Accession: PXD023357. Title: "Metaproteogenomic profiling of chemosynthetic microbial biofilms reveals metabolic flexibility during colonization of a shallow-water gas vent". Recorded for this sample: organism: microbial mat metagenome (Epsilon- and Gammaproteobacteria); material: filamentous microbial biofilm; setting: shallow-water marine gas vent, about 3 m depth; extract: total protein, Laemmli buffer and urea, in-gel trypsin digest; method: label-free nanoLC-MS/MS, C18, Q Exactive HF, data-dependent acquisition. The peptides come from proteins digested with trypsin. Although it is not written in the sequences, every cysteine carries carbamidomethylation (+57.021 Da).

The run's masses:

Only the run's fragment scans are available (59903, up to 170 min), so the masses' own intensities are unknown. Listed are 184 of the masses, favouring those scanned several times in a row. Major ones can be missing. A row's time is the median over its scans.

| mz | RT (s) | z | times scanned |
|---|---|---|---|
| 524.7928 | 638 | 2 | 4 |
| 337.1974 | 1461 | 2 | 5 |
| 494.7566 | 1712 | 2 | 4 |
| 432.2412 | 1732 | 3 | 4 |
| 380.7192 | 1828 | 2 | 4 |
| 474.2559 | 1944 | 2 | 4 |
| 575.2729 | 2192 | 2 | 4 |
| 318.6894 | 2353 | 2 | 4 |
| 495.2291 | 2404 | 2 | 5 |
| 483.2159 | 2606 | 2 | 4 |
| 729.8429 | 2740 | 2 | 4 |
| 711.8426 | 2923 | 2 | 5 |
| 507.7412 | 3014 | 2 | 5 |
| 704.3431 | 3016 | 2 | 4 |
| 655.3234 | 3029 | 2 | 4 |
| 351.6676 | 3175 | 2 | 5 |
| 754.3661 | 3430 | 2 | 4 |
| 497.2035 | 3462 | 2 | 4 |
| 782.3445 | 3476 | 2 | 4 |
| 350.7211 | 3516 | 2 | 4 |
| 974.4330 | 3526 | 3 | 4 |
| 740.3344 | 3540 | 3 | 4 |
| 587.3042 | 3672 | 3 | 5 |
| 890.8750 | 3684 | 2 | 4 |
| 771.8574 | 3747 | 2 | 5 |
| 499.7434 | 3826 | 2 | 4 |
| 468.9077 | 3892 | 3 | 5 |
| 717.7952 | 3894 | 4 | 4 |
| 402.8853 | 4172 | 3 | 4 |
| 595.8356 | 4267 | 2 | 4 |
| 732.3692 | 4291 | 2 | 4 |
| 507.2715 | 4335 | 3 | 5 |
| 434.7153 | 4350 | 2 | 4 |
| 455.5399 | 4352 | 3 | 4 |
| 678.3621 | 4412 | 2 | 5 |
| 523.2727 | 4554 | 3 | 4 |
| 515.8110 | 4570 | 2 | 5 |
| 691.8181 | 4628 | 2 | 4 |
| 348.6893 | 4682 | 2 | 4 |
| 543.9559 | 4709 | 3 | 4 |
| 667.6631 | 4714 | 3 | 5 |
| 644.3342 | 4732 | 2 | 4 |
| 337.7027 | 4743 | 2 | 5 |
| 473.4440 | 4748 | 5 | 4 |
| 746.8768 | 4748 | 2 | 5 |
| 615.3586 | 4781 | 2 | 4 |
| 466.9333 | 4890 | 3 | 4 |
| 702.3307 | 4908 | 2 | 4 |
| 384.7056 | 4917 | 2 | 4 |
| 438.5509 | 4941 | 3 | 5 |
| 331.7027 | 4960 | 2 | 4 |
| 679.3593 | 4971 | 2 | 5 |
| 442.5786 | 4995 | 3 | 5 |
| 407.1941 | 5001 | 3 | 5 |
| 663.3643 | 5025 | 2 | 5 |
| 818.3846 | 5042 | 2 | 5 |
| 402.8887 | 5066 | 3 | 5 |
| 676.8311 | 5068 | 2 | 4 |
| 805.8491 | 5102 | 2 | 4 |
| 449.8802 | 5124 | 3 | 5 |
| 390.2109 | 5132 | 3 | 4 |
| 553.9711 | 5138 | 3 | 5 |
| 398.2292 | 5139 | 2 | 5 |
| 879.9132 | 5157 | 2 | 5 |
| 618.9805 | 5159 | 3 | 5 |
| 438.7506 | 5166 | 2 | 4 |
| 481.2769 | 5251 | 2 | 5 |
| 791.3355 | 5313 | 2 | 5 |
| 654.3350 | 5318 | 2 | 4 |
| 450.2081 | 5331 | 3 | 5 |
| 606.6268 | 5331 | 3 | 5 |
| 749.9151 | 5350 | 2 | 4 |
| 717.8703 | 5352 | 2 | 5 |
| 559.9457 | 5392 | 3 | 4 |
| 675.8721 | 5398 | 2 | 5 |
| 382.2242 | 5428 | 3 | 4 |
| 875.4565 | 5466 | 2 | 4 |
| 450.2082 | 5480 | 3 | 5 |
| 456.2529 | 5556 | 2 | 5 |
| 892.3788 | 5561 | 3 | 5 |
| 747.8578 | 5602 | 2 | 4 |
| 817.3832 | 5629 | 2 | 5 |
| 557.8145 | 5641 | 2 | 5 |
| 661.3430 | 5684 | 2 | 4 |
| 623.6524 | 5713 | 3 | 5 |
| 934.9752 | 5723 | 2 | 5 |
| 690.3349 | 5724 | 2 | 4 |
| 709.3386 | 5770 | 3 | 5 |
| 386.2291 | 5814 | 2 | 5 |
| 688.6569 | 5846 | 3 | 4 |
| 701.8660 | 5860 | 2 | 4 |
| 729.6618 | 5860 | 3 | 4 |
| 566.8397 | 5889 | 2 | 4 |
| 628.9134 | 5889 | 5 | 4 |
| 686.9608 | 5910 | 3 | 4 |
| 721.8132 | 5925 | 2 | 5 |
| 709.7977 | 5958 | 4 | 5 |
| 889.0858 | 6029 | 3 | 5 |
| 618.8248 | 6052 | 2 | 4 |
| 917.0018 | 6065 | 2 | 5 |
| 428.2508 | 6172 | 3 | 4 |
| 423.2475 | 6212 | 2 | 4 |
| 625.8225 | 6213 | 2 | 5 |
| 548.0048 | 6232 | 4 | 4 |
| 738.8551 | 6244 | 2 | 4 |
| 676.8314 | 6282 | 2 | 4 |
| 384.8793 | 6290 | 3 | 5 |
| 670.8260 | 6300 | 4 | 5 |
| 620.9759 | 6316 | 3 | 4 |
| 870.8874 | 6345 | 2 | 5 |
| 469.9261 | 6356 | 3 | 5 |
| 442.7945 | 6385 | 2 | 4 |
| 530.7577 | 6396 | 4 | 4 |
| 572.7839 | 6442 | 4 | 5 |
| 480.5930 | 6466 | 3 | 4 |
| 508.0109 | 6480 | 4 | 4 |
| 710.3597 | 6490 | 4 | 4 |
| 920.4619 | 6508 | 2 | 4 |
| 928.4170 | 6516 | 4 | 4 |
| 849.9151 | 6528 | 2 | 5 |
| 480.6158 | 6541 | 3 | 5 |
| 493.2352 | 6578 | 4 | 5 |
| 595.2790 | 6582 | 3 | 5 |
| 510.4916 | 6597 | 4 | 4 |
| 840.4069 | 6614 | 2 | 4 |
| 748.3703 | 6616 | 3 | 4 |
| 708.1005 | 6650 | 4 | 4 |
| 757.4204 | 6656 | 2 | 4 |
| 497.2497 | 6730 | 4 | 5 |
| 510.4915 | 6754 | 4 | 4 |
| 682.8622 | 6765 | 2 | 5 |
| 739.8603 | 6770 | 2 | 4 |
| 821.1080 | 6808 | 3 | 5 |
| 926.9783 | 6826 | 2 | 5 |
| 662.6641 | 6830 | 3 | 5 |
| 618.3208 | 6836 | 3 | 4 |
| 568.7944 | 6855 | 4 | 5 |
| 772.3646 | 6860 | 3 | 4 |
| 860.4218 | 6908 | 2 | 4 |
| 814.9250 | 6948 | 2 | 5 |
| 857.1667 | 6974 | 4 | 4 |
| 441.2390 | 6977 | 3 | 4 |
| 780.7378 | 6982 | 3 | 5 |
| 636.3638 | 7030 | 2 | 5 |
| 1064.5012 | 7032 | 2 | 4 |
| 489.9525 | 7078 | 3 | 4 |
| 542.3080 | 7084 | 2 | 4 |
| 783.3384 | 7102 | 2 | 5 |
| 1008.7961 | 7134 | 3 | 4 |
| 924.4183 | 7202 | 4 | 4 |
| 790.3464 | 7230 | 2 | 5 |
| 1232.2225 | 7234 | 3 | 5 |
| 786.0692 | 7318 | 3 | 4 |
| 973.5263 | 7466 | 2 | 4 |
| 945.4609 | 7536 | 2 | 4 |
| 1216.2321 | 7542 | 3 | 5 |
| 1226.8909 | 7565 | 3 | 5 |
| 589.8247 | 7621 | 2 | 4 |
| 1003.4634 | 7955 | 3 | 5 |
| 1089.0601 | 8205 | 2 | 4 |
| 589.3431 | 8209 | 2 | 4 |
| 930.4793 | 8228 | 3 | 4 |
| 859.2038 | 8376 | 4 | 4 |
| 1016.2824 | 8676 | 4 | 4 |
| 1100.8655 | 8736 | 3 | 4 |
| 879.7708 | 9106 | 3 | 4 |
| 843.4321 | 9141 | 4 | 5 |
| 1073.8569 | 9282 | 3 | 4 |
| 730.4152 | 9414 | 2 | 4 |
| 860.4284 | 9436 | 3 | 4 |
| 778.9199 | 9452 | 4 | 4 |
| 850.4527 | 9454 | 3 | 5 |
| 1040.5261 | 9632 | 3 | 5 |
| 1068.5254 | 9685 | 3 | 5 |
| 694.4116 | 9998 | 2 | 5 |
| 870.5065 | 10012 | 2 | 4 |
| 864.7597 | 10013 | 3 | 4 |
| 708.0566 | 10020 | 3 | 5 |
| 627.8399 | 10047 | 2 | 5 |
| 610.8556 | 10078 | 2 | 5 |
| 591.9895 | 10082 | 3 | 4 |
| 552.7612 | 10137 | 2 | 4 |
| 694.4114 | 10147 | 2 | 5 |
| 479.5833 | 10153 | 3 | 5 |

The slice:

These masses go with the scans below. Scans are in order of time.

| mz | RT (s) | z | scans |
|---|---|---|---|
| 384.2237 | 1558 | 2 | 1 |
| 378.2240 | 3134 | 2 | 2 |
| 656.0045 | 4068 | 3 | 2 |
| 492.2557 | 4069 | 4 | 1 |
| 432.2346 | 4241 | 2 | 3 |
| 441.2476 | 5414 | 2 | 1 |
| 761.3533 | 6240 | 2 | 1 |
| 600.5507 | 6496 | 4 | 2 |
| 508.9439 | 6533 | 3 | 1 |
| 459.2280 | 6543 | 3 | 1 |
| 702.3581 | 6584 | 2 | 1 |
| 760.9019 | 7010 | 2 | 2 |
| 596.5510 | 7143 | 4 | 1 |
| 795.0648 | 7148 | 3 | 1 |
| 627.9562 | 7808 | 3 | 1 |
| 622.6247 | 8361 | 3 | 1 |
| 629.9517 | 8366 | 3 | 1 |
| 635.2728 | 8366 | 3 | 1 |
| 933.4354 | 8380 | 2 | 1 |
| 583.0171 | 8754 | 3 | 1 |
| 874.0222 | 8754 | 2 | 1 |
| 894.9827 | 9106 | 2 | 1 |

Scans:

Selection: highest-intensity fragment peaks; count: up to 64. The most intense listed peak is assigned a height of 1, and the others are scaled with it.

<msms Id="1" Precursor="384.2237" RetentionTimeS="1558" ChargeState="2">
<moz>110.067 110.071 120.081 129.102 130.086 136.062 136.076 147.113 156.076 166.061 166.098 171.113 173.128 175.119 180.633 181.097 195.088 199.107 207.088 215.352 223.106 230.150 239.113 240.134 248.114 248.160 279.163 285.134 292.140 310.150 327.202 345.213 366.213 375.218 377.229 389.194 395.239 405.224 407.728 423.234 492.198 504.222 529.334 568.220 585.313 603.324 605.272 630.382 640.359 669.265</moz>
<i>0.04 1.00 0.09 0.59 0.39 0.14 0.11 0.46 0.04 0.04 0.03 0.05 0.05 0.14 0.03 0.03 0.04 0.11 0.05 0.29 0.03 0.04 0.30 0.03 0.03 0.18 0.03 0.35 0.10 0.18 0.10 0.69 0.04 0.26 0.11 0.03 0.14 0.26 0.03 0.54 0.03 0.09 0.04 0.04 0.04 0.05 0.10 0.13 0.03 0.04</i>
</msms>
Matched peaks: 147.11 -> y1 +K; 248.16 -> y2 +T; 345.21 -> y3 +P; 529.33 -> y5 +AI; 630.38 -> y6 +T; 239.11 -> b2 +HT; 310.15 -> b3 +A; 423.23 -> b4 +I; 129.10 -> y1-H2O; 130.09 -> y1-NH3; 230.15 -> y2-H2O; 327.20 -> y3-H2O; 292.14 -> b3-H2O; 405.22 -> b4-H2O; 603.32 -> b6-H2O; 395.24 -> a4; 375.22 -> precursor-H2O^2+; 171.11 -> int. PT-CO; 181.10 -> int. PT-H2O; 199.11 -> int. PT; 110.07 -> Imm-H
Peptide call: HTAIPTK
Assignment confidence: confident

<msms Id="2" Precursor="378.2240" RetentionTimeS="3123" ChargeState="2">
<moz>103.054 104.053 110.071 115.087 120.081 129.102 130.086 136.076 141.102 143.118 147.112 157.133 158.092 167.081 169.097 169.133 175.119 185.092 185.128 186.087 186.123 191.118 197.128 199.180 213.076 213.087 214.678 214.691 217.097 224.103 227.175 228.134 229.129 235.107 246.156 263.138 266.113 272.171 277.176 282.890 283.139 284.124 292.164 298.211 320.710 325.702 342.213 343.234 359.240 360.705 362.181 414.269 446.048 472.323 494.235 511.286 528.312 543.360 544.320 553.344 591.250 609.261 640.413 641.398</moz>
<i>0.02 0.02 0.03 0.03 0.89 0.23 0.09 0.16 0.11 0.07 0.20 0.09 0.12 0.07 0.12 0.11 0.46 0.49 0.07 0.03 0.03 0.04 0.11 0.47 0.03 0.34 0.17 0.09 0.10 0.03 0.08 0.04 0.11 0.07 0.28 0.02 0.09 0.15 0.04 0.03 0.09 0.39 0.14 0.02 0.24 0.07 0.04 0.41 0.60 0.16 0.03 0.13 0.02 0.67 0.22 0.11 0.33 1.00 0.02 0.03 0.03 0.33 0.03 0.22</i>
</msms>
Matched peaks: 175.12 -> y1 +R; 246.16 -> y2 +A; 359.24 -> y3 +I; 472.32 -> y4 +L; 543.36 -> y5 +A; 640.41 -> y6 +P; 320.71 -> y6^2+; 213.09 -> b2 +DP; 284.12 -> b3 +A; 158.09 -> y1-NH3; 229.13 -> y2-NH3; 342.21 -> y3-NH3; 266.11 -> b3-H2O; 185.09 -> a2; 141.10 -> int. PA-CO; 157.13 -> int. AL-CO; 169.10 -> int. PA; 185.13 -> int. AL; 199.18 -> int. LI-CO; 227.18 -> int. LI; 298.21 -> int. ALI
Peptide call: DPALIAR
Assignment confidence: probable

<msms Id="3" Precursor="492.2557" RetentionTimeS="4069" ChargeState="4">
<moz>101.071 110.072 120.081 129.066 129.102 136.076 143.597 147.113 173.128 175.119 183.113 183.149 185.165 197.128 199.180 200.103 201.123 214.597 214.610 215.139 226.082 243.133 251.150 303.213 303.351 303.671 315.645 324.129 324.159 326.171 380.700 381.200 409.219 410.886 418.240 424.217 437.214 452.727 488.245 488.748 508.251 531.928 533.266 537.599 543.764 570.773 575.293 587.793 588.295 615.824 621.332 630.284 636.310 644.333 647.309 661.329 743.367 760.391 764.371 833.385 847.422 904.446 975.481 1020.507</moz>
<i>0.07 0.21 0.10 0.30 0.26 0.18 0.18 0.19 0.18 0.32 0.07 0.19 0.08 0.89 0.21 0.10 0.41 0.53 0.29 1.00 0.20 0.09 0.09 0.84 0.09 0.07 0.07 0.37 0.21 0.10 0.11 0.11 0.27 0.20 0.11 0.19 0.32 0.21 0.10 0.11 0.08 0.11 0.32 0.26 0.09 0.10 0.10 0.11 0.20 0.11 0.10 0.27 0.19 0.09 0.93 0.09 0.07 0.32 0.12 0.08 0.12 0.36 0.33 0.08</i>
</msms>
Matched peaks: 175.12 -> y1 +R; 303.21 -> y2 +K; 418.24 -> y3 +D; 533.27 -> y4 +D; 647.31 -> y5 +N; 324.16 -> y5^2+; 760.39 -> y6 +L; 380.70 -> y6^2+; 847.42 -> y7 +S; 424.22 -> y7^2+; 904.45 -> y8 +G; 452.73 -> y8^2+; 975.48 -> y9 +A; 488.25 -> y9^2+; 587.79 -> y11^2+ +AQ; 644.33 -> y12^2+ +I; 537.60 -> y15^3+ +GEH; 575.29 -> y16^3+ +L; 243.13 -> b2 +EL; 143.60 -> y2-NH3^2+; 630.28 -> y5-NH3; 315.65 -> y5-NH3^2+; 743.37 -> y6-NH3; 543.76 -> y10-NH3^2+; 661.33 -> b6-H2O; 215.14 -> a2; 129.07 -> int. AG; 173.13 -> int. SL-CO; 183.11 -> int. SL-H2O; 200.10 -> int. AQ; 201.12 -> int. SL; 251.15 -> int. HI; 324.13 -> int. GEH; 437.21 -> int. LGEH; 101.07 -> Imm-Q; 110.07 -> Imm-H; 488.75 -> y9^2+ M+1
Peptide call: ELLGEHIAQAGSLNDDKR
Assignment confidence: confident

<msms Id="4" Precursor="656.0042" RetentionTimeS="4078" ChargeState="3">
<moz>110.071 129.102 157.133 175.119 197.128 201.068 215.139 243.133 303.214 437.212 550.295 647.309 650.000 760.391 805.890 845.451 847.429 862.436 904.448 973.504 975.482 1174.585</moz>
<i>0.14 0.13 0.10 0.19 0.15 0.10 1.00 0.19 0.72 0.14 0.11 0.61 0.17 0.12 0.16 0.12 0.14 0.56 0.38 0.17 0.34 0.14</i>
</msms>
The same neutral mass as scan 3, in a different charge state and at about the same time. Recurring here: scan 3's b2, y1, y2, y5, y6, y7, y8 and y9.
Matched peaks: 175.12 -> y1 +R; 303.21 -> y2 +K; 647.31 -> y5 +NDD; 760.39 -> y6 +L; 847.43 -> y7 +S; 904.45 -> y8 +G; 975.48 -> y9 +A; 1174.59 -> y11 +AQ; 805.89 -> y15^2+; 862.44 -> y16^2+ +L; 243.13 -> b2 +EL; 845.45 -> b8-H2O; 973.50 -> b9-H2O; 215.14 -> a2; 650.00 -> precursor-H2O^3+; 437.21 -> int. LGEH; 110.07 -> Imm-H
Peptide call: ELLGEHIAQAGSLNDDKR
Assignment confidence: confident

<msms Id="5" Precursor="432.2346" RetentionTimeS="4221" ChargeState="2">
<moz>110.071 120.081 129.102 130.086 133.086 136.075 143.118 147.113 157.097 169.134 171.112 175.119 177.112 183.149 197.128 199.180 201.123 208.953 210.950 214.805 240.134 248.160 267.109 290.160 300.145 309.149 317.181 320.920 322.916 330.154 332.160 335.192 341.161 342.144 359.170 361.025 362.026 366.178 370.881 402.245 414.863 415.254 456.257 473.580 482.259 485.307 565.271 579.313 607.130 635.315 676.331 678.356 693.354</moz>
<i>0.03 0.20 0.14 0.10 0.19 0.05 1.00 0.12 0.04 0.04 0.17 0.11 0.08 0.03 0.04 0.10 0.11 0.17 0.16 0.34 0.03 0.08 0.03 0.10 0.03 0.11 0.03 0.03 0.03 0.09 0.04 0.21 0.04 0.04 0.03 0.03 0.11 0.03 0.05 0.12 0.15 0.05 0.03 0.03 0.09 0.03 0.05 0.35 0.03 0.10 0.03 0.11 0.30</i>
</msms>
Matched peaks: 147.11 -> y1 +K; 248.16 -> y2 +T; 335.19 -> y3 +S; 482.26 -> y4 +F; 579.31 -> y5 +P; 290.16 -> y5^2+; 693.35 -> y6 +N; 171.11 -> b2 +GI; 129.10 -> y1-H2O; 130.09 -> y1-NH3; 317.18 -> y3-H2O; 676.33 -> y6-NH3; 143.12 -> a2; 332.16 -> int. PFS; 359.17 -> int. NPF; 120.08 -> Imm-F
Peptide call: GINPFSTK
Assignment confidence: confident

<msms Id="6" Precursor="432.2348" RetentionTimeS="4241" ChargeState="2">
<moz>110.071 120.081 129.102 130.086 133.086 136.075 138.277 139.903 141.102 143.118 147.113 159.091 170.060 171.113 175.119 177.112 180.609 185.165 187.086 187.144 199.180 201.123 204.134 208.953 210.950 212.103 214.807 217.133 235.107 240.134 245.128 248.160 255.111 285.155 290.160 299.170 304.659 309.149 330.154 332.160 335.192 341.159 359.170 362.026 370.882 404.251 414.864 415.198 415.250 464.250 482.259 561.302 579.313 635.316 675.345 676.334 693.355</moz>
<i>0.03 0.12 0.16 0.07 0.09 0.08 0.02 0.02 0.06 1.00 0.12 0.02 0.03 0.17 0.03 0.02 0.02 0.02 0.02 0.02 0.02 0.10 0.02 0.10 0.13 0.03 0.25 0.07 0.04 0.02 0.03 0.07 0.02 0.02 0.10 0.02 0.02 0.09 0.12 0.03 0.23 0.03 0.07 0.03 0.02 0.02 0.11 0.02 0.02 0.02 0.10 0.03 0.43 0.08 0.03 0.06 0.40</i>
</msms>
The same precursor as scan 5 and at about the same time. The peaks in common include scan 5's b2, y1, y2, y3, y4, y5, y5^2+ and y6.
Matched peaks: 147.11 -> y1 +K; 248.16 -> y2 +T; 335.19 -> y3 +S; 482.26 -> y4 +F; 579.31 -> y5 +P; 290.16 -> y5^2+; 693.36 -> y6 +N; 171.11 -> b2 +GI; 285.16 -> b3 +N; 129.10 -> y1-H2O; 130.09 -> y1-NH3; 464.25 -> y4-H2O; 561.30 -> y5-H2O; 675.35 -> y6-H2O; 676.33 -> y6-NH3; 143.12 -> a2; 212.10 -> int. NP; 217.13 -> int. PF-CO; 235.11 -> int. FS; 245.13 -> int. PF; 332.16 -> int. PFS; 359.17 -> int. NPF; 120.08 -> Imm-F
Peptide call: GINPFSTK
Assignment confidence: confident

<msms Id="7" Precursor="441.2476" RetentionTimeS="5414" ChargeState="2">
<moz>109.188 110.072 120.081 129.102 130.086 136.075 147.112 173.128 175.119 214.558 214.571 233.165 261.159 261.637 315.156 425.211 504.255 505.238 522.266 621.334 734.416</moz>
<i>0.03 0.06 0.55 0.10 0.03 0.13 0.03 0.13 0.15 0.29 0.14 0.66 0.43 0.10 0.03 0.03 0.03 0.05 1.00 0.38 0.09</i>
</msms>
Matched peaks: none
Peptide call: unassigned

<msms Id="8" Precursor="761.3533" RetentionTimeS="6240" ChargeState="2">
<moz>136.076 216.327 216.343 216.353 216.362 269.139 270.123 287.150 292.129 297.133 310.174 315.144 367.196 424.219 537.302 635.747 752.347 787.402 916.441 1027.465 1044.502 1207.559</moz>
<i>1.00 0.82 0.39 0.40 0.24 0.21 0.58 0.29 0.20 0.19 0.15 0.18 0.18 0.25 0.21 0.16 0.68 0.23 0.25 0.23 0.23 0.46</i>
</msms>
Matched peaks: 310.17 -> y2 +YK; 367.20 -> y3 +G; 424.22 -> y4 +G; 537.30 -> y5 +L; 787.40 -> y7 +SY; 916.44 -> y8 +E; 1044.50 -> y9 +Q; 1207.56 -> y10 +Y; 315.14 -> b2 +QW; 1027.47 -> y9-NH3; 297.13 -> b2-H2O; 287.15 -> a2; 752.35 -> precursor-H2O^2+; 292.13 -> int. YQ; 136.08 -> Imm-Y
Peptide call: QWYQESYLGGYK
Assignment confidence: confident

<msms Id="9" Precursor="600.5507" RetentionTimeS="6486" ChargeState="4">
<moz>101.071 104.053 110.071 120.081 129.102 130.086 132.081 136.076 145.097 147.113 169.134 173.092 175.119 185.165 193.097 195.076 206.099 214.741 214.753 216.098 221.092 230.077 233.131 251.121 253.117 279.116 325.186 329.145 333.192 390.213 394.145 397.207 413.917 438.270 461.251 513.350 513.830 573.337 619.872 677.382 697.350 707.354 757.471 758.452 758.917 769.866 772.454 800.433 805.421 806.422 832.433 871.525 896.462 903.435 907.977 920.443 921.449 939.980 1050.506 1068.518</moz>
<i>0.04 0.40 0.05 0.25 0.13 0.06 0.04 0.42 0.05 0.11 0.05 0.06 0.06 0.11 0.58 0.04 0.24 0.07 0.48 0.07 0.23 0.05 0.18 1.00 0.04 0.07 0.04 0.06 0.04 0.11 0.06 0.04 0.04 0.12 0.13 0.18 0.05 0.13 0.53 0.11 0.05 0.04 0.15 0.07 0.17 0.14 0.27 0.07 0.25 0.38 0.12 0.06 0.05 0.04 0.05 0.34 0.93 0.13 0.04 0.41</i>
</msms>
Matched peaks: 175.12 -> y1 +R; 513.35 -> y4 +PLK; 757.47 -> y6 +PF; 513.83 -> y8^2+ +RI; 619.87 -> y10^2+ +PD; 677.38 -> y11^2+ +D; 758.92 -> y12^2+ +Y; 832.43 -> y13^2+ +M[Oxidation]; 896.46 -> y14^2+ +Q; 939.98 -> y15^2+ +S; 221.09 -> b2 +GY; 800.43 -> y13-CH4SO^2+; 907.98 -> y15-CH4SO^2+; 193.10 -> a2; 101.07 -> Imm-Q; 104.05 -> Imm-M; 120.08 -> Imm-F; 136.08 -> Imm-Y
Peptide call: GYATQSQM[Oxidation]YDPDRIPFPLKR
Assignment confidence: confident
Likely co-fragmented peptide: MFDGSSIAGWK (2+), giving 147.11 -> y1; 279.12 -> b2; 333.19 -> y2; 390.21 -> y3; 394.15 -> b3; 461.25 -> y4; 805.42 -> y8; 920.44 -> y9

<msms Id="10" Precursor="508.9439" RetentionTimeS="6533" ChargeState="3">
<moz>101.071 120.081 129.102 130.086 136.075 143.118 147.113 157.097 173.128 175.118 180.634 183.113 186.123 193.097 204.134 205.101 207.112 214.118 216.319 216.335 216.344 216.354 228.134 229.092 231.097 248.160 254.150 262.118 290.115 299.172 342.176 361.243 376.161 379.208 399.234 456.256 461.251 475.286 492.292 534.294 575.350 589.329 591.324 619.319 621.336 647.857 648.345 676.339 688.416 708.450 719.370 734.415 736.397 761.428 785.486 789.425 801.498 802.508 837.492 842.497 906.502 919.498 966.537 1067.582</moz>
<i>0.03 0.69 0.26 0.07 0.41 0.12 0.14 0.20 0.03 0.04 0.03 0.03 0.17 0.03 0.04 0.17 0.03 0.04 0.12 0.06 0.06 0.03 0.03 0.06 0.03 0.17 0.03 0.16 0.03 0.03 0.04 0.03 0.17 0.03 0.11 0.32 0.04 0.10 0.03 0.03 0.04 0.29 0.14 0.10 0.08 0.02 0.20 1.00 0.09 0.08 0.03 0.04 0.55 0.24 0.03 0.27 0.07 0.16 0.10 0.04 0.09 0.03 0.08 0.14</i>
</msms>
Matched peaks: 147.11 -> y1 +K; 248.16 -> y2 +T; 361.24 -> y3 +I; 475.29 -> y4 +N; 589.33 -> y5 +N; 736.40 -> y6 +F; 906.50 -> y8 +GL; 399.23 -> b3 +RIE; 456.26 -> b4 +G; 619.32 -> b5 +Y; 676.34 -> b6 +G; 789.43 -> b7 +L; 129.10 -> y1-H2O; 130.09 -> y1-NH3; 719.37 -> y6-NH3; 591.32 -> a5; 648.35 -> a6; 761.43 -> a7; 228.13 -> int. NI; 229.09 -> int. NN; 262.12 -> int. FN; 342.18 -> int. NNI; 376.16 -> int. FNN; 120.08 -> Imm-F; 136.08 -> Imm-Y
Peptide call: RIEGYGLFNNITK
Assignment confidence: confident

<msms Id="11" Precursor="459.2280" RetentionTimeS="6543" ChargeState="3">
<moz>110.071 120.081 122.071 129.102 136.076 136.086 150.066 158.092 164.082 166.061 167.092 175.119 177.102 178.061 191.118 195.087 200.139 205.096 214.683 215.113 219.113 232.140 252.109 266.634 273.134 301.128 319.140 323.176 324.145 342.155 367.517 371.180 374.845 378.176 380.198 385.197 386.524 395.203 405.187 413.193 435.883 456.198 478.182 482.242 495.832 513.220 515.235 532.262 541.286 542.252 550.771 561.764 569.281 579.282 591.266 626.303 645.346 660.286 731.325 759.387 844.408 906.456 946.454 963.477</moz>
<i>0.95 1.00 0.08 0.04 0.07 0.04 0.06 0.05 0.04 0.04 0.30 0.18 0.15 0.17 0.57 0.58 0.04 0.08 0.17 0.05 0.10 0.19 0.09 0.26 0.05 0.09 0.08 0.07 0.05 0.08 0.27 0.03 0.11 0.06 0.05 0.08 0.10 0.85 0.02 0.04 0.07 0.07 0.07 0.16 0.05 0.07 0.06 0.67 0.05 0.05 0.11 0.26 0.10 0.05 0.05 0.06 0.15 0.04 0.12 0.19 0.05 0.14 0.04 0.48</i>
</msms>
Matched peaks: 175.12 -> y1 +R; 232.14 -> y2 +G; 395.20 -> y3 +Y; 532.26 -> y4 +H; 266.63 -> y4^2+; 645.35 -> y5 +I; 323.18 -> y5^2+; 759.39 -> y6 +N; 380.20 -> y6^2+; 906.46 -> y7 +F; 963.48 -> y8 +G; 482.24 -> y8^2+; 550.77 -> y9^2+ +H; 367.52 -> y9^3+; 579.28 -> y10^2+ +G; 386.52 -> y10^3+; 219.11 -> b2 +AF; 413.19 -> b4 +GH; 731.33 -> b7 +GFN; 844.41 -> b8 +I; 158.09 -> y1-NH3; 215.11 -> y2-NH3; 378.18 -> y3-NH3; 515.24 -> y4-NH3; 946.45 -> y8-NH3; 191.12 -> a2; 385.20 -> a4; 167.09 -> int. GH-CO; 177.10 -> int. FG-CO; 195.09 -> int. GH; 205.10 -> int. FG; 252.11 -> int. GHG; 273.13 -> int. HY-CO; 301.13 -> int. HY; 319.14 -> int. GFN; 342.16 -> int. FGH; 456.20 -> int. HGFN; 110.07 -> Imm-H; 120.08 -> Imm-F; 136.08 -> Imm-Y
Peptide call: AFGHGFNIHYGR
Assignment confidence: confident

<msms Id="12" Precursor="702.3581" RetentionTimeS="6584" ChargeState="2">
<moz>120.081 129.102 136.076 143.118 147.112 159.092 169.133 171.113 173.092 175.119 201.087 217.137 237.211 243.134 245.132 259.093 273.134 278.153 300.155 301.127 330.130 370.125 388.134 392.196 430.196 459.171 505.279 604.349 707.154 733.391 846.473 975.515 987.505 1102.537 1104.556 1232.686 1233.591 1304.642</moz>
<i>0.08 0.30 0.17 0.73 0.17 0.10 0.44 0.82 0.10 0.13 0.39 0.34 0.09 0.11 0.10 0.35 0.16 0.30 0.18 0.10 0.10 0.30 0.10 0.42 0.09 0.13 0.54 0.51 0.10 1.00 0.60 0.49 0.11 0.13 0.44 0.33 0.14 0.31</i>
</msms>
Matched peaks: 147.11 -> y1 +K; 278.15 -> y2 +M; 392.20 -> y3 +N; 505.28 -> y4 +L; 604.35 -> y5 +V; 733.39 -> y6 +E; 846.47 -> y7 +I; 975.52 -> y8 +E; 1104.56 -> y9 +E; 1233.59 -> y10 +E; 1304.64 -> y11 +A; 171.11 -> b2 +VA; 300.16 -> b3 +E; 129.10 -> y1-H2O; 143.12 -> a2; 173.09 -> int. AE-CO; 201.09 -> int. AE; 243.13 -> int. EI; 259.09 -> int. EE; 330.13 -> int. AEE; 370.13 -> int. EEE-H2O; 388.13 -> int. EEE; 459.17 -> int. AEEE
Peptide call: VAEEEIEVLNMK
Assignment confidence: confident

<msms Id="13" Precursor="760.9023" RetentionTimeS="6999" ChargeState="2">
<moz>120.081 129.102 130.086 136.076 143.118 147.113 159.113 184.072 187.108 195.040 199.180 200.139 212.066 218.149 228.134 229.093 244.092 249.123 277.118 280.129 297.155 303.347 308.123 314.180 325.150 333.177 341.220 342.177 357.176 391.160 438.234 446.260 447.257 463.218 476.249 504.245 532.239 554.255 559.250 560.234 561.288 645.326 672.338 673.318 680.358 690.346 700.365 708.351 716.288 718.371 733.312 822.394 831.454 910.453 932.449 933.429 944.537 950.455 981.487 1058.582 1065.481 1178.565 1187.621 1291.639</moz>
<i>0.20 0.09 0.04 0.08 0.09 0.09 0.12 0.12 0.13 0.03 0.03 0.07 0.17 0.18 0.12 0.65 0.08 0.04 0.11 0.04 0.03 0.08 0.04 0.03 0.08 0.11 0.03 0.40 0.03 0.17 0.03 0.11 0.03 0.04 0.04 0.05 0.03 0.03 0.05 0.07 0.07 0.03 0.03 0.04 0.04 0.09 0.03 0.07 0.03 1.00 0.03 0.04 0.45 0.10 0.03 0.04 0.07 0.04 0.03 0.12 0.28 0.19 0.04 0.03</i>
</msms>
Matched peaks: 147.11 -> y1 +K; 218.15 -> y2 +A; 447.26 -> y5 +TGA; 718.37 -> y8 +PSS; 831.45 -> y9 +I; 944.54 -> y10 +I; 1058.58 -> y11 +N; 1187.62 -> y12 +E; 187.11 -> b2 +SV; 463.22 -> b4 +FE; 690.35 -> b6 +NI; 129.10 -> y1-H2O; 130.09 -> y1-NH3; 200.14 -> y2-H2O; 700.37 -> y8-H2O; 559.25 -> b5-H2O; 560.23 -> b5-NH3; 672.34 -> b6-H2O; 673.32 -> b6-NH3; 159.11 -> a2; 228.13 -> int. NI; 244.09 -> int. EN; 249.12 -> int. FE-CO; 277.12 -> int. FE; 341.22 -> int. NII; 357.18 -> int. ENI; 391.16 -> int. FEN; 504.25 -> int. FENI; 120.08 -> Imm-F
Peptide call: SVFENIIPSSTGAAK
Assignment confidence: confident

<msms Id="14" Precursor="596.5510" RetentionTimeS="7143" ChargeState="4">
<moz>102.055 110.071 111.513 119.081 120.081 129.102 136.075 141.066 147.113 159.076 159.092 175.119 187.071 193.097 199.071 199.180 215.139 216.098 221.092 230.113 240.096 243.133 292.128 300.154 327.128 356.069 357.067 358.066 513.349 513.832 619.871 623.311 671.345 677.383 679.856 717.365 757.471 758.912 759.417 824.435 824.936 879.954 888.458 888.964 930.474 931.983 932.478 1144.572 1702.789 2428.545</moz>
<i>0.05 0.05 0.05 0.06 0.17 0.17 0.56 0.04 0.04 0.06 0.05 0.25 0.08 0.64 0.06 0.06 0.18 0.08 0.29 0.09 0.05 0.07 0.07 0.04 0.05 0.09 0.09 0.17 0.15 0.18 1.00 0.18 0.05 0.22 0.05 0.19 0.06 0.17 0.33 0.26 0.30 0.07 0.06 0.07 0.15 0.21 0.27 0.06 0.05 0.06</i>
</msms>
Compared with scan 9, the neutral mass is about 16.00 Da lighter. Shared peaks include scan 9's b2, y1, y4, y6, y8^2+, y10^2+, y11^2+ and y12^2+. Shifted by that mass, divided by the ion's charge: scan 9's y13^2+ to 824.44, y14^2+ to 888.46, y15^2+ to 931.98.
Matched peaks: 175.12 -> y1 +R; 513.35 -> y4 +PLK; 757.47 -> y6 +PF; 513.83 -> y8^2+ +RI; 619.87 -> y10^2+ +PD; 677.38 -> y11^2+ +D; 758.91 -> y12^2+ +Y; 824.44 -> y13^2+ +M; 888.46 -> y14^2+ +Q; 931.98 -> y15^2+ +S; 221.09 -> b2 +GY; 292.13 -> b3 +A; 879.95 -> y14-NH3^2+; 193.10 -> a2; 216.10 -> int. QS; 230.11 -> int. TQ; 120.08 -> Imm-F; 136.08 -> Imm-Y; 824.94 -> y13^2+ M+1; 888.96 -> y14^2+ M+1; 932.48 -> y15^2+ M+1
Peptide call: GYATQSQMYDPDRIPFPLKR
Assignment confidence: confident

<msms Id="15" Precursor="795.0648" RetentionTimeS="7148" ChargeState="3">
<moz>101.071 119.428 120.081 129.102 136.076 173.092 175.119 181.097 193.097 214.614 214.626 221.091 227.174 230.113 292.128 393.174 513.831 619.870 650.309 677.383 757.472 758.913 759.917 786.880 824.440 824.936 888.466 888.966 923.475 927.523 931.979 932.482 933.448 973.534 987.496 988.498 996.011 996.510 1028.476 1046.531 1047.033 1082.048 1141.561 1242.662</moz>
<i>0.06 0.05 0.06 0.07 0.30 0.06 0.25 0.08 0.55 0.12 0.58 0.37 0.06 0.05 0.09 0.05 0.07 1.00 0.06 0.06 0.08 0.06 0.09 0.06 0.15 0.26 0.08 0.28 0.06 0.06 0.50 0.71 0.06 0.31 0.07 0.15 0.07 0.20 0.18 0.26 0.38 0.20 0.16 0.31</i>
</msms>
Same neutral mass as scan 14, in a different charge state and at about the same time. Shared peaks include scan 14's y6, y8^2+, y10^2+, y11^2+, y12^2+, y13^2+, y14^2+ and y15^2+.
Matched peaks: 175.12 -> y1 +R; 757.47 -> y6; 513.83 -> y8^2+ +RI; 619.87 -> y10^2+ +PD; 677.38 -> y11^2+ +D; 758.91 -> y12^2+ +Y; 824.44 -> y13^2+ +M; 888.47 -> y14^2+ +Q; 931.98 -> y15^2+ +S; 996.01 -> y16^2+ +Q; 1046.53 -> y17^2+ +T; 1082.05 -> y18^2+ +A; 221.09 -> b2 +GY; 292.13 -> b3 +A; 393.17 -> b4 +T; 923.48 -> y15-NH3^2+; 987.50 -> y16-NH3^2+; 193.10 -> a2; 173.09 -> int. AT; 230.11 -> int. TQ; 101.07 -> Imm-Q; 120.08 -> Imm-F; 136.08 -> Imm-Y; 824.94 -> y13^2+ M+1; 932.48 -> y15^2+ M+1; 1047.03 -> y17^2+ M+1
Peptide call: GYATQSQMYDPDRIPFPLKR
Assignment confidence: confident

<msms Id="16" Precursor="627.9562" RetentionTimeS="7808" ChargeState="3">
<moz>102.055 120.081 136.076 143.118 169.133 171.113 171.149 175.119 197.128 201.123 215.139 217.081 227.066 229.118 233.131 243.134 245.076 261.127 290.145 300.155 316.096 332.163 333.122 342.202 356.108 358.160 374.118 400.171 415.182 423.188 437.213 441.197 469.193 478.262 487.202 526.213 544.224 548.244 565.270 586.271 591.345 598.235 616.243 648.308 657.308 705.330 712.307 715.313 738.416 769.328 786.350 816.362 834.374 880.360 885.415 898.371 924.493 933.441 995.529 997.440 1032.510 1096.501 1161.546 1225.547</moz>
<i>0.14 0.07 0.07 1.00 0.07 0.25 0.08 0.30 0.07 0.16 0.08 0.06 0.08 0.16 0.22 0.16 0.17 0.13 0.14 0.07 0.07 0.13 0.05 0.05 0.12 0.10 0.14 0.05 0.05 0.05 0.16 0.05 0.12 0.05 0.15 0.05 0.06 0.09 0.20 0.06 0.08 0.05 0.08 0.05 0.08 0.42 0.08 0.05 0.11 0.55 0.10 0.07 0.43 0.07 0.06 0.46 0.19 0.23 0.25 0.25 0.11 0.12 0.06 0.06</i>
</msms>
Matched peaks: 175.12 -> y1 +R; 290.15 -> y2 +D; 437.21 -> y3 +F; 565.27 -> y4 +Q; 712.31 -> y5 +M[Oxidation]; 769.33 -> y6 +G; 898.37 -> y7 +E; 997.44 -> y8 +V; 1096.50 -> y9 +V; 1225.55 -> y10 +E; 171.11 -> b2 +GI; 300.16 -> b3 +E; 415.18 -> b4 +D; 544.22 -> b5 +E; 657.31 -> b6 +L; 786.35 -> b7 +E; 885.42 -> b8 +V; 548.24 -> y4-NH3; 648.31 -> y5-CH4SO; 705.33 -> y6-CH4SO; 834.37 -> y7-CH4SO; 880.36 -> y7-H2O; 933.44 -> y8-CH4SO; 1032.51 -> y9-CH4SO; 1161.55 -> y10-CH4SO; 526.21 -> b5-H2O; 143.12 -> a2; 201.12 -> int. EV-CO; 215.14 -> int. IE-CO; 217.08 -> int. ED-CO; 227.07 -> int. ED-H2O; 229.12 -> int. EV; 243.13 -> int. IE; 245.08 -> int. ED; 333.12 -> int. GM[Oxidation]Q; 342.20 -> int. LEV; 356.11 -> int. EDE-H2O; 358.16 -> int. IED; 374.12 -> int. EDE; 487.20 -> int. IEDE; 102.06 -> Imm-E; 120.08 -> Imm-F
Peptide call: GIEDELEVVEGM[Oxidation]QFDR
Assignment confidence: confident

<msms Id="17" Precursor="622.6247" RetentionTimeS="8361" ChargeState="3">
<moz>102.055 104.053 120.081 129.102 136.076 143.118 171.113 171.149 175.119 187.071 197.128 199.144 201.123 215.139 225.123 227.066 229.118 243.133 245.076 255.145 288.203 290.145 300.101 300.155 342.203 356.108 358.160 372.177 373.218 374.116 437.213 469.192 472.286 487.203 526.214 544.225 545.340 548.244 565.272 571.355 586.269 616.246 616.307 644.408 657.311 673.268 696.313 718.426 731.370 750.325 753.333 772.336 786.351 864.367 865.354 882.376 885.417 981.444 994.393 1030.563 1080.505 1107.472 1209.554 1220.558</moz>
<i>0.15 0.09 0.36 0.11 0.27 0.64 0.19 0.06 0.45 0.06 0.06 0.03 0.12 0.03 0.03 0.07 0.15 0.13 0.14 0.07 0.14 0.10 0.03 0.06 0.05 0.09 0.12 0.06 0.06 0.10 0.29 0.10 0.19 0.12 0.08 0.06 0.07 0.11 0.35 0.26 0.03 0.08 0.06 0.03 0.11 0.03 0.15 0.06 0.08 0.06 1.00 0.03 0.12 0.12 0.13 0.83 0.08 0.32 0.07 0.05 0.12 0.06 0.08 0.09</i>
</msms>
Compared with scan 16, this peptide measures about 15.99 Da lighter. Recurring here: that scan's b5, b6, b7, b8, y1, y2, y3 and y4. Moved by the same mass: that scan's y5 to 696.31, y6 to 753.33, y7 to 882.38, y8 to 981.44, y9 to 1080.51.
Matched peaks: 175.12 -> y1 +R; 290.15 -> y2 +D; 437.21 -> y3 +F; 565.27 -> y4 +Q; 696.31 -> y5 +M; 753.33 -> y6 +G; 882.38 -> y7 +E; 981.44 -> y8 +V; 1080.51 -> y9 +V; 1209.55 -> y10 +E; 171.11 -> b2 +GI; 300.16 -> b3 +E; 544.23 -> b5 +DE; 657.31 -> b6 +L; 786.35 -> b7 +E; 885.42 -> b8 +V; 548.24 -> y4-NH3; 864.37 -> y7-H2O; 865.35 -> y7-NH3; 526.21 -> b5-H2O; 143.12 -> a2; 171.15 -> int. VV-CO; 187.07 -> int. EG; 199.14 -> int. VV; 201.12 -> int. EV-CO; 215.14 -> int. IE-CO; 225.12 -> int. IE-H2O; 227.07 -> int. ED-H2O; 229.12 -> int. EV; 243.13 -> int. IE; 245.08 -> int. ED; 342.20 -> int. LEV; 356.11 -> int. EDE-H2O; 358.16 -> int. IED; 372.18 -> int. ELE; 374.12 -> int. EDE; 487.20 -> int. IEDE; 102.06 -> Imm-E; 104.05 -> Imm-M; 120.08 -> Imm-F
Peptide call: GIEDELEVVEGMQFDR
Assignment confidence: confident

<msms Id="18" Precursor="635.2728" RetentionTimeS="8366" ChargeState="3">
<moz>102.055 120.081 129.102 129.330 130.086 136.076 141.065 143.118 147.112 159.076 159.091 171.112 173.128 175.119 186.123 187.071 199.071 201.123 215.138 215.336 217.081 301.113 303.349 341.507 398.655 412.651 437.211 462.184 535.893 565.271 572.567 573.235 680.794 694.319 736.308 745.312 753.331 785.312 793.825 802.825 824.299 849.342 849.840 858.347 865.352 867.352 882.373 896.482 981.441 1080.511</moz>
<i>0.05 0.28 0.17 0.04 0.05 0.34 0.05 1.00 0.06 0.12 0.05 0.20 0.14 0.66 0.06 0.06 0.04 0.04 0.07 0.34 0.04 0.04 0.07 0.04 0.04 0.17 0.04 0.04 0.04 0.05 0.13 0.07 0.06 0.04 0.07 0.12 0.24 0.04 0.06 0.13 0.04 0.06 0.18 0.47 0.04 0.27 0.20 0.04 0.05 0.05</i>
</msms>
Compared with scan 17, this peptide measures about 37.94 Da heavier. The peaks in common include scan 17's b2, y1, y3, y4, y6, y7, y8 and y9. Moved by the same mass: scan 17's b7 to 824.30.
Matched peaks: 175.12 -> y1 +R; 437.21 -> y3 +FD; 565.27 -> y4 +Q; 753.33 -> y6 +GM; 882.37 -> y7 +E; 981.44 -> y8 +V; 1080.51 -> y9 +V; 680.79 -> y11^2+ +LE[Cation:Ca]; 745.31 -> y12^2+ +E; 802.83 -> y13^2+ +D; 867.35 -> y14^2+ +E; 171.11 -> b2 +GI; 824.30 -> b7; 736.31 -> y6-NH3; 865.35 -> y7-NH3; 793.83 -> y13-H2O^2+; 858.35 -> y14-H2O^2+; 143.12 -> a2; 159.08 -> int. EG-CO; 187.07 -> int. EG; 102.06 -> Imm-E; 120.08 -> Imm-F
Peptide call: GIEDELEVVEGMQFDR + a calcium ion in place of two protons (+37.947 Da) (site open)
Assignment confidence: probable

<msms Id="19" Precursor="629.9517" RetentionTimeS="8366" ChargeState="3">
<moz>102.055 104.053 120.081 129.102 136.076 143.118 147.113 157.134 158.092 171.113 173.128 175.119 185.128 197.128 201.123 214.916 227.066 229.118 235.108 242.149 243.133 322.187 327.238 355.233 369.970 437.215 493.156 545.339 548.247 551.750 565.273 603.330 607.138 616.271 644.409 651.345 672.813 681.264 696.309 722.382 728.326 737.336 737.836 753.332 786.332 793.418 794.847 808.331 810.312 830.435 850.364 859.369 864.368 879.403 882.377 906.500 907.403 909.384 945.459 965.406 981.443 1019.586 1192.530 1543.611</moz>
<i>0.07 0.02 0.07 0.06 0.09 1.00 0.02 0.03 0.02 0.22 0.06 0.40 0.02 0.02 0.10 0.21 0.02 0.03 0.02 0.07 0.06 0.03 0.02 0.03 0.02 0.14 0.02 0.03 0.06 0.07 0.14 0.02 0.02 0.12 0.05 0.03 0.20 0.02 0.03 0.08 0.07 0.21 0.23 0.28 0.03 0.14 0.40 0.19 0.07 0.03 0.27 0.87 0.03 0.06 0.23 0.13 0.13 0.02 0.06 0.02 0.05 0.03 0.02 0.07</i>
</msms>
Relative to scan 17, the neutral mass is about 21.98 Da heavier. The peaks in common include that scan's b2, y1, y3, y4, y5, y6, y7 and y8. Moved by the same mass: that scan's b7 to 808.33, b8 to 907.40.
Matched peaks: 175.12 -> y1 +R; 437.22 -> y3 +FD; 565.27 -> y4 +Q; 696.31 -> y5 +M; 753.33 -> y6 +G; 882.38 -> y7 +E; 981.44 -> y8 +V; 616.27 -> y10^2+ +E[Cation:Na]V; 672.81 -> y11^2+ +L; 737.34 -> y12^2+ +E; 794.85 -> y13^2+ +D; 859.37 -> y14^2+ +E; 171.11 -> b2 +GI; 808.33 -> b7; 907.40 -> b8 +V; 1192.53 -> b11 +VEG; 158.09 -> y1-NH3; 548.25 -> y4-NH3; 864.37 -> y7-H2O; 728.33 -> y12-H2O^2+; 786.33 -> y13-NH3^2+; 850.36 -> y14-H2O^2+; 143.12 -> a2; 879.40 -> a8; 201.12 -> int. VE-CO; 229.12 -> int. VE; 243.13 -> int. IE; 102.06 -> Imm-E; 104.05 -> Imm-M; 120.08 -> Imm-F; 737.84 -> y12^2+ M+1
Peptide call: GIEDELEVVEGMQFDR and a sodium ion in place of a proton (+21.982 Da), position not fixed by the fragments
Assignment confidence: probable

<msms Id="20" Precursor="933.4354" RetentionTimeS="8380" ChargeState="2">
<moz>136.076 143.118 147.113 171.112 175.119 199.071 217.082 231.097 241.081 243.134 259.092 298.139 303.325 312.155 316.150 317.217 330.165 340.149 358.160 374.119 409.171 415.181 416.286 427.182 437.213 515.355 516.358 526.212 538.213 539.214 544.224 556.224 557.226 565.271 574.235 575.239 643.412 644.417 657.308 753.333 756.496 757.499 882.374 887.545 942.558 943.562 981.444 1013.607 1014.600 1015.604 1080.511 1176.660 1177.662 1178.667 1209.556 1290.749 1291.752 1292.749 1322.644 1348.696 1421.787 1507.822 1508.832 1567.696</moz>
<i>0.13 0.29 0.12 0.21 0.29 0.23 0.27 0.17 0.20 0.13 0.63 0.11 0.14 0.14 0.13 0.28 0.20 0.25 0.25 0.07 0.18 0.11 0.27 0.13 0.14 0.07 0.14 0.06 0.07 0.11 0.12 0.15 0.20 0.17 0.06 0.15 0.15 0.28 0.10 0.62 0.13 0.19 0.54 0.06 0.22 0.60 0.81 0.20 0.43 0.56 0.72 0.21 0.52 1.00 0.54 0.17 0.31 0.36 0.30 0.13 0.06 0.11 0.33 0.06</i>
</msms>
Same neutral mass as scan 17, in a different charge state and at about the same time. Shared peaks include that scan's y1, y3, y4, y6, y7, y8, y9 and y10.
Matched peaks: 175.12 -> y1 +R; 437.21 -> y3 +FD; 565.27 -> y4 +Q; 753.33 -> y6 +GM; 882.37 -> y7 +E; 981.44 -> y8 +V; 1080.51 -> y9 +V; 1209.56 -> y10 +E; 1322.64 -> y11 +L; 171.11 -> b2 +GI; 415.18 -> b4 +ED; 544.22 -> b5 +E; 657.31 -> b6 +L; 526.21 -> b5-H2O; 143.12 -> a2; 374.12 -> int. EDE
Peptide call: GIEDELEVVEGMQFDR
Assignment confidence: confident
Likely co-fragmented peptide: EEVSEIYAGEIGAVVGLK (2+), giving 147.11 -> y1; 259.09 -> b2; 317.22 -> y3; 358.16 -> b3; 416.29 -> y4; 515.36 -> y5; 574.24 -> b5; 643.41 -> y7; 756.50 -> y8; 942.56 -> y10; 1176.66 -> y12

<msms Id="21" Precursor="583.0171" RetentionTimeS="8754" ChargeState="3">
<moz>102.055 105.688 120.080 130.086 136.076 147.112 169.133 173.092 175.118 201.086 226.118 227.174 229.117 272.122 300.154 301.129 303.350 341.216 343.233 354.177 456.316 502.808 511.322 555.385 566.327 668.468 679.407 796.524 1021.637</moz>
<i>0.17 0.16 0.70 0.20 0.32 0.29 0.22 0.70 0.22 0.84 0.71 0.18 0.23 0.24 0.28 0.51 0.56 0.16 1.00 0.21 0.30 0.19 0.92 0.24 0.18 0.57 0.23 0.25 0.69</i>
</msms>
Matched peaks: 147.11 -> y1 +K; 343.23 -> y3 +PV; 456.32 -> y4 +L; 555.39 -> y5 +V; 668.47 -> y6 +L; 796.52 -> y7 +Q; 1021.64 -> y9 +PQ; 511.32 -> y9^2+; 201.09 -> b2 +AE; 272.12 -> b3 +A; 130.09 -> y1-NH3; 502.81 -> y9-NH3^2+; 173.09 -> a2; 226.12 -> int. PQ; 227.17 -> int. LL; 229.12 -> int. LD; 300.15 -> int. ALD; 341.22 -> int. QLV; 354.18 -> int. PQQ; 566.33 -> int. PQQLV; 679.41 -> int. PQQLVL; 102.06 -> Imm-E
Peptide call: AEALDLLPQQLVLPVK
Assignment confidence: confident

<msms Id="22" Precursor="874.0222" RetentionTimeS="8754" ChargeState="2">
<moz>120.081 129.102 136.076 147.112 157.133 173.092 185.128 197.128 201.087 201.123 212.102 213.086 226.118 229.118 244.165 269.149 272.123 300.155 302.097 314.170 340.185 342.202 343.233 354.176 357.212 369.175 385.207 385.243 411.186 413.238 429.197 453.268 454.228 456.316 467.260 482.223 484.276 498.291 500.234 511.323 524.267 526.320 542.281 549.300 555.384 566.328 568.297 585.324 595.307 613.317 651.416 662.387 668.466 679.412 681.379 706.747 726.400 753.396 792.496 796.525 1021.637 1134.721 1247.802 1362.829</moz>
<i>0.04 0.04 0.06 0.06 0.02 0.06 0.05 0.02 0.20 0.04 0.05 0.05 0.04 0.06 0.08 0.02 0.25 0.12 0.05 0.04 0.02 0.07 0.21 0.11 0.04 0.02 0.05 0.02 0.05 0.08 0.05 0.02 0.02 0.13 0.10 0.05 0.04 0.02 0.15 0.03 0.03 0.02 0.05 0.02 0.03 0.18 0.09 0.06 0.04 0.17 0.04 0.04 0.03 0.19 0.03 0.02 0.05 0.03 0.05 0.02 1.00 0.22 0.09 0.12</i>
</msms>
Same neutral mass as scan 21, at another charge and at about the same time. Recurring here: scan 21's y1, y3, y4, y5, y6, y7, y9 and y9^2+.
Matched peaks: 147.11 -> y1 +K; 343.23 -> y3 +PV; 456.32 -> y4 +L; 555.38 -> y5 +V; 668.47 -> y6 +L; 796.53 -> y7 +Q; 1021.64 -> y9 +PQ; 511.32 -> y9^2+; 1134.72 -> y10 +L; 1247.80 -> y11 +L; 1362.83 -> y12 +D; 201.09 -> b2 +AE; 272.12 -> b3 +A; 385.21 -> b4 +L; 500.23 -> b5 +D; 613.32 -> b6 +L; 726.40 -> b7 +L; 129.10 -> y1-H2O; 482.22 -> b5-H2O; 595.31 -> b6-H2O; 173.09 -> a2; 357.21 -> a4; 585.32 -> a6; 157.13 -> int. AL-CO; 185.13 -> int. AL; 197.13 -> int. PV; 201.12 -> int. LD-CO; 226.12 -> int. PQ; 229.12 -> int. LD; 300.16 -> int. ALD; 314.17 -> int. EAL; 342.20 -> int. LDL; 354.18 -> int. PQQ; 413.24 -> int. ALDL; 429.20 -> int. EALD; 467.26 -> int. LPQQ; 566.33 -> int. PQQLV; 679.41 -> int. PQQLVL
Peptide call: AEALDLLPQQLVLPVK
Assignment confidence: confident

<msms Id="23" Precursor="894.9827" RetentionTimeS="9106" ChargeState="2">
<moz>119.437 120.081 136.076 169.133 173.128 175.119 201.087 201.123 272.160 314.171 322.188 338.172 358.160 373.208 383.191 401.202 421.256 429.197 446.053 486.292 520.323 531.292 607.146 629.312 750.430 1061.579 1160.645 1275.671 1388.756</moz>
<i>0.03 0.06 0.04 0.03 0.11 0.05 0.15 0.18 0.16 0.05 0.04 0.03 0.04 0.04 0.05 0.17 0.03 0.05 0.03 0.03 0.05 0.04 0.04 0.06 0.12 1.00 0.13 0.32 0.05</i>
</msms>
Matched peaks: 175.12 -> y1 +R; 322.19 -> y2 +F; 421.26 -> y3 +V; 520.32 -> y4 +V; 750.43 -> y6 +MV; 1061.58 -> y9 +PVD; 531.29 -> y9^2+; 1160.65 -> y10 +V; 1275.67 -> y11 +D; 1388.76 -> y12 +I; 201.12 -> b2 +SL; 272.16 -> b3 +A; 401.20 -> b4 +E; 629.31 -> b6 +ID; 383.19 -> b4-H2O; 173.13 -> a2; 373.21 -> a4; 201.09 -> int. AE; 314.17 -> int. LAE; 358.16 -> int. EID; 429.20 -> int. AEID; 120.08 -> Imm-F
Peptide call: SLAEIDVPVDMVVVFR
Assignment confidence: confident

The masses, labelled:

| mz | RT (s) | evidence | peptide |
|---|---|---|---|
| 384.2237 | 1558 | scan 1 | HTAIPTK |
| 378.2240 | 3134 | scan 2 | DPALIAR |
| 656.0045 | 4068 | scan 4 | ELLGEHIAQAGSLNDDKR |
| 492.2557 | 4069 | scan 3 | ELLGEHIAQAGSLNDDKR |
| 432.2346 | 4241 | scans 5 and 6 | GINPFSTK |
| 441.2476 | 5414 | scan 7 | unlabelled |
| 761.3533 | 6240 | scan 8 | QWYQESYLGGYK |
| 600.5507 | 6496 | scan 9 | GYATQSQM[Oxidation]YDPDRIPFPLKR |
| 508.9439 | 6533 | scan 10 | RIEGYGLFNNITK |
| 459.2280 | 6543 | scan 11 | AFGHGFNIHYGR |
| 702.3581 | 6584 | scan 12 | VAEEEIEVLNMK |
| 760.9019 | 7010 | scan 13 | SVFENIIPSSTGAAK |
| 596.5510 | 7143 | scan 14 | GYATQSQMYDPDRIPFPLKR |
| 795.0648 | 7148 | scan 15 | GYATQSQMYDPDRIPFPLKR |
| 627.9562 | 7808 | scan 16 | GIEDELEVVEGM[Oxidation]QFDR |
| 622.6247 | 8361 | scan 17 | GIEDELEVVEGMQFDR |
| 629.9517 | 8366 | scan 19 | GIEDELEVVEGMQFDR + a sodium ion in place of a proton (+21.982 Da) (site open) |
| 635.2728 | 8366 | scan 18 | GIEDELEVVEGMQFDR, carrying a calcium ion in place of two protons (+37.947 Da) at an undetermined site |
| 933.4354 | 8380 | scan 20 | GIEDELEVVEGMQFDR |
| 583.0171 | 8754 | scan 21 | AEALDLLPQQLVLPVK |
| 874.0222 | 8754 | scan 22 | AEALDLLPQQLVLPVK |
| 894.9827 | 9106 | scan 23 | SLAEIDVPVDMVVVFR |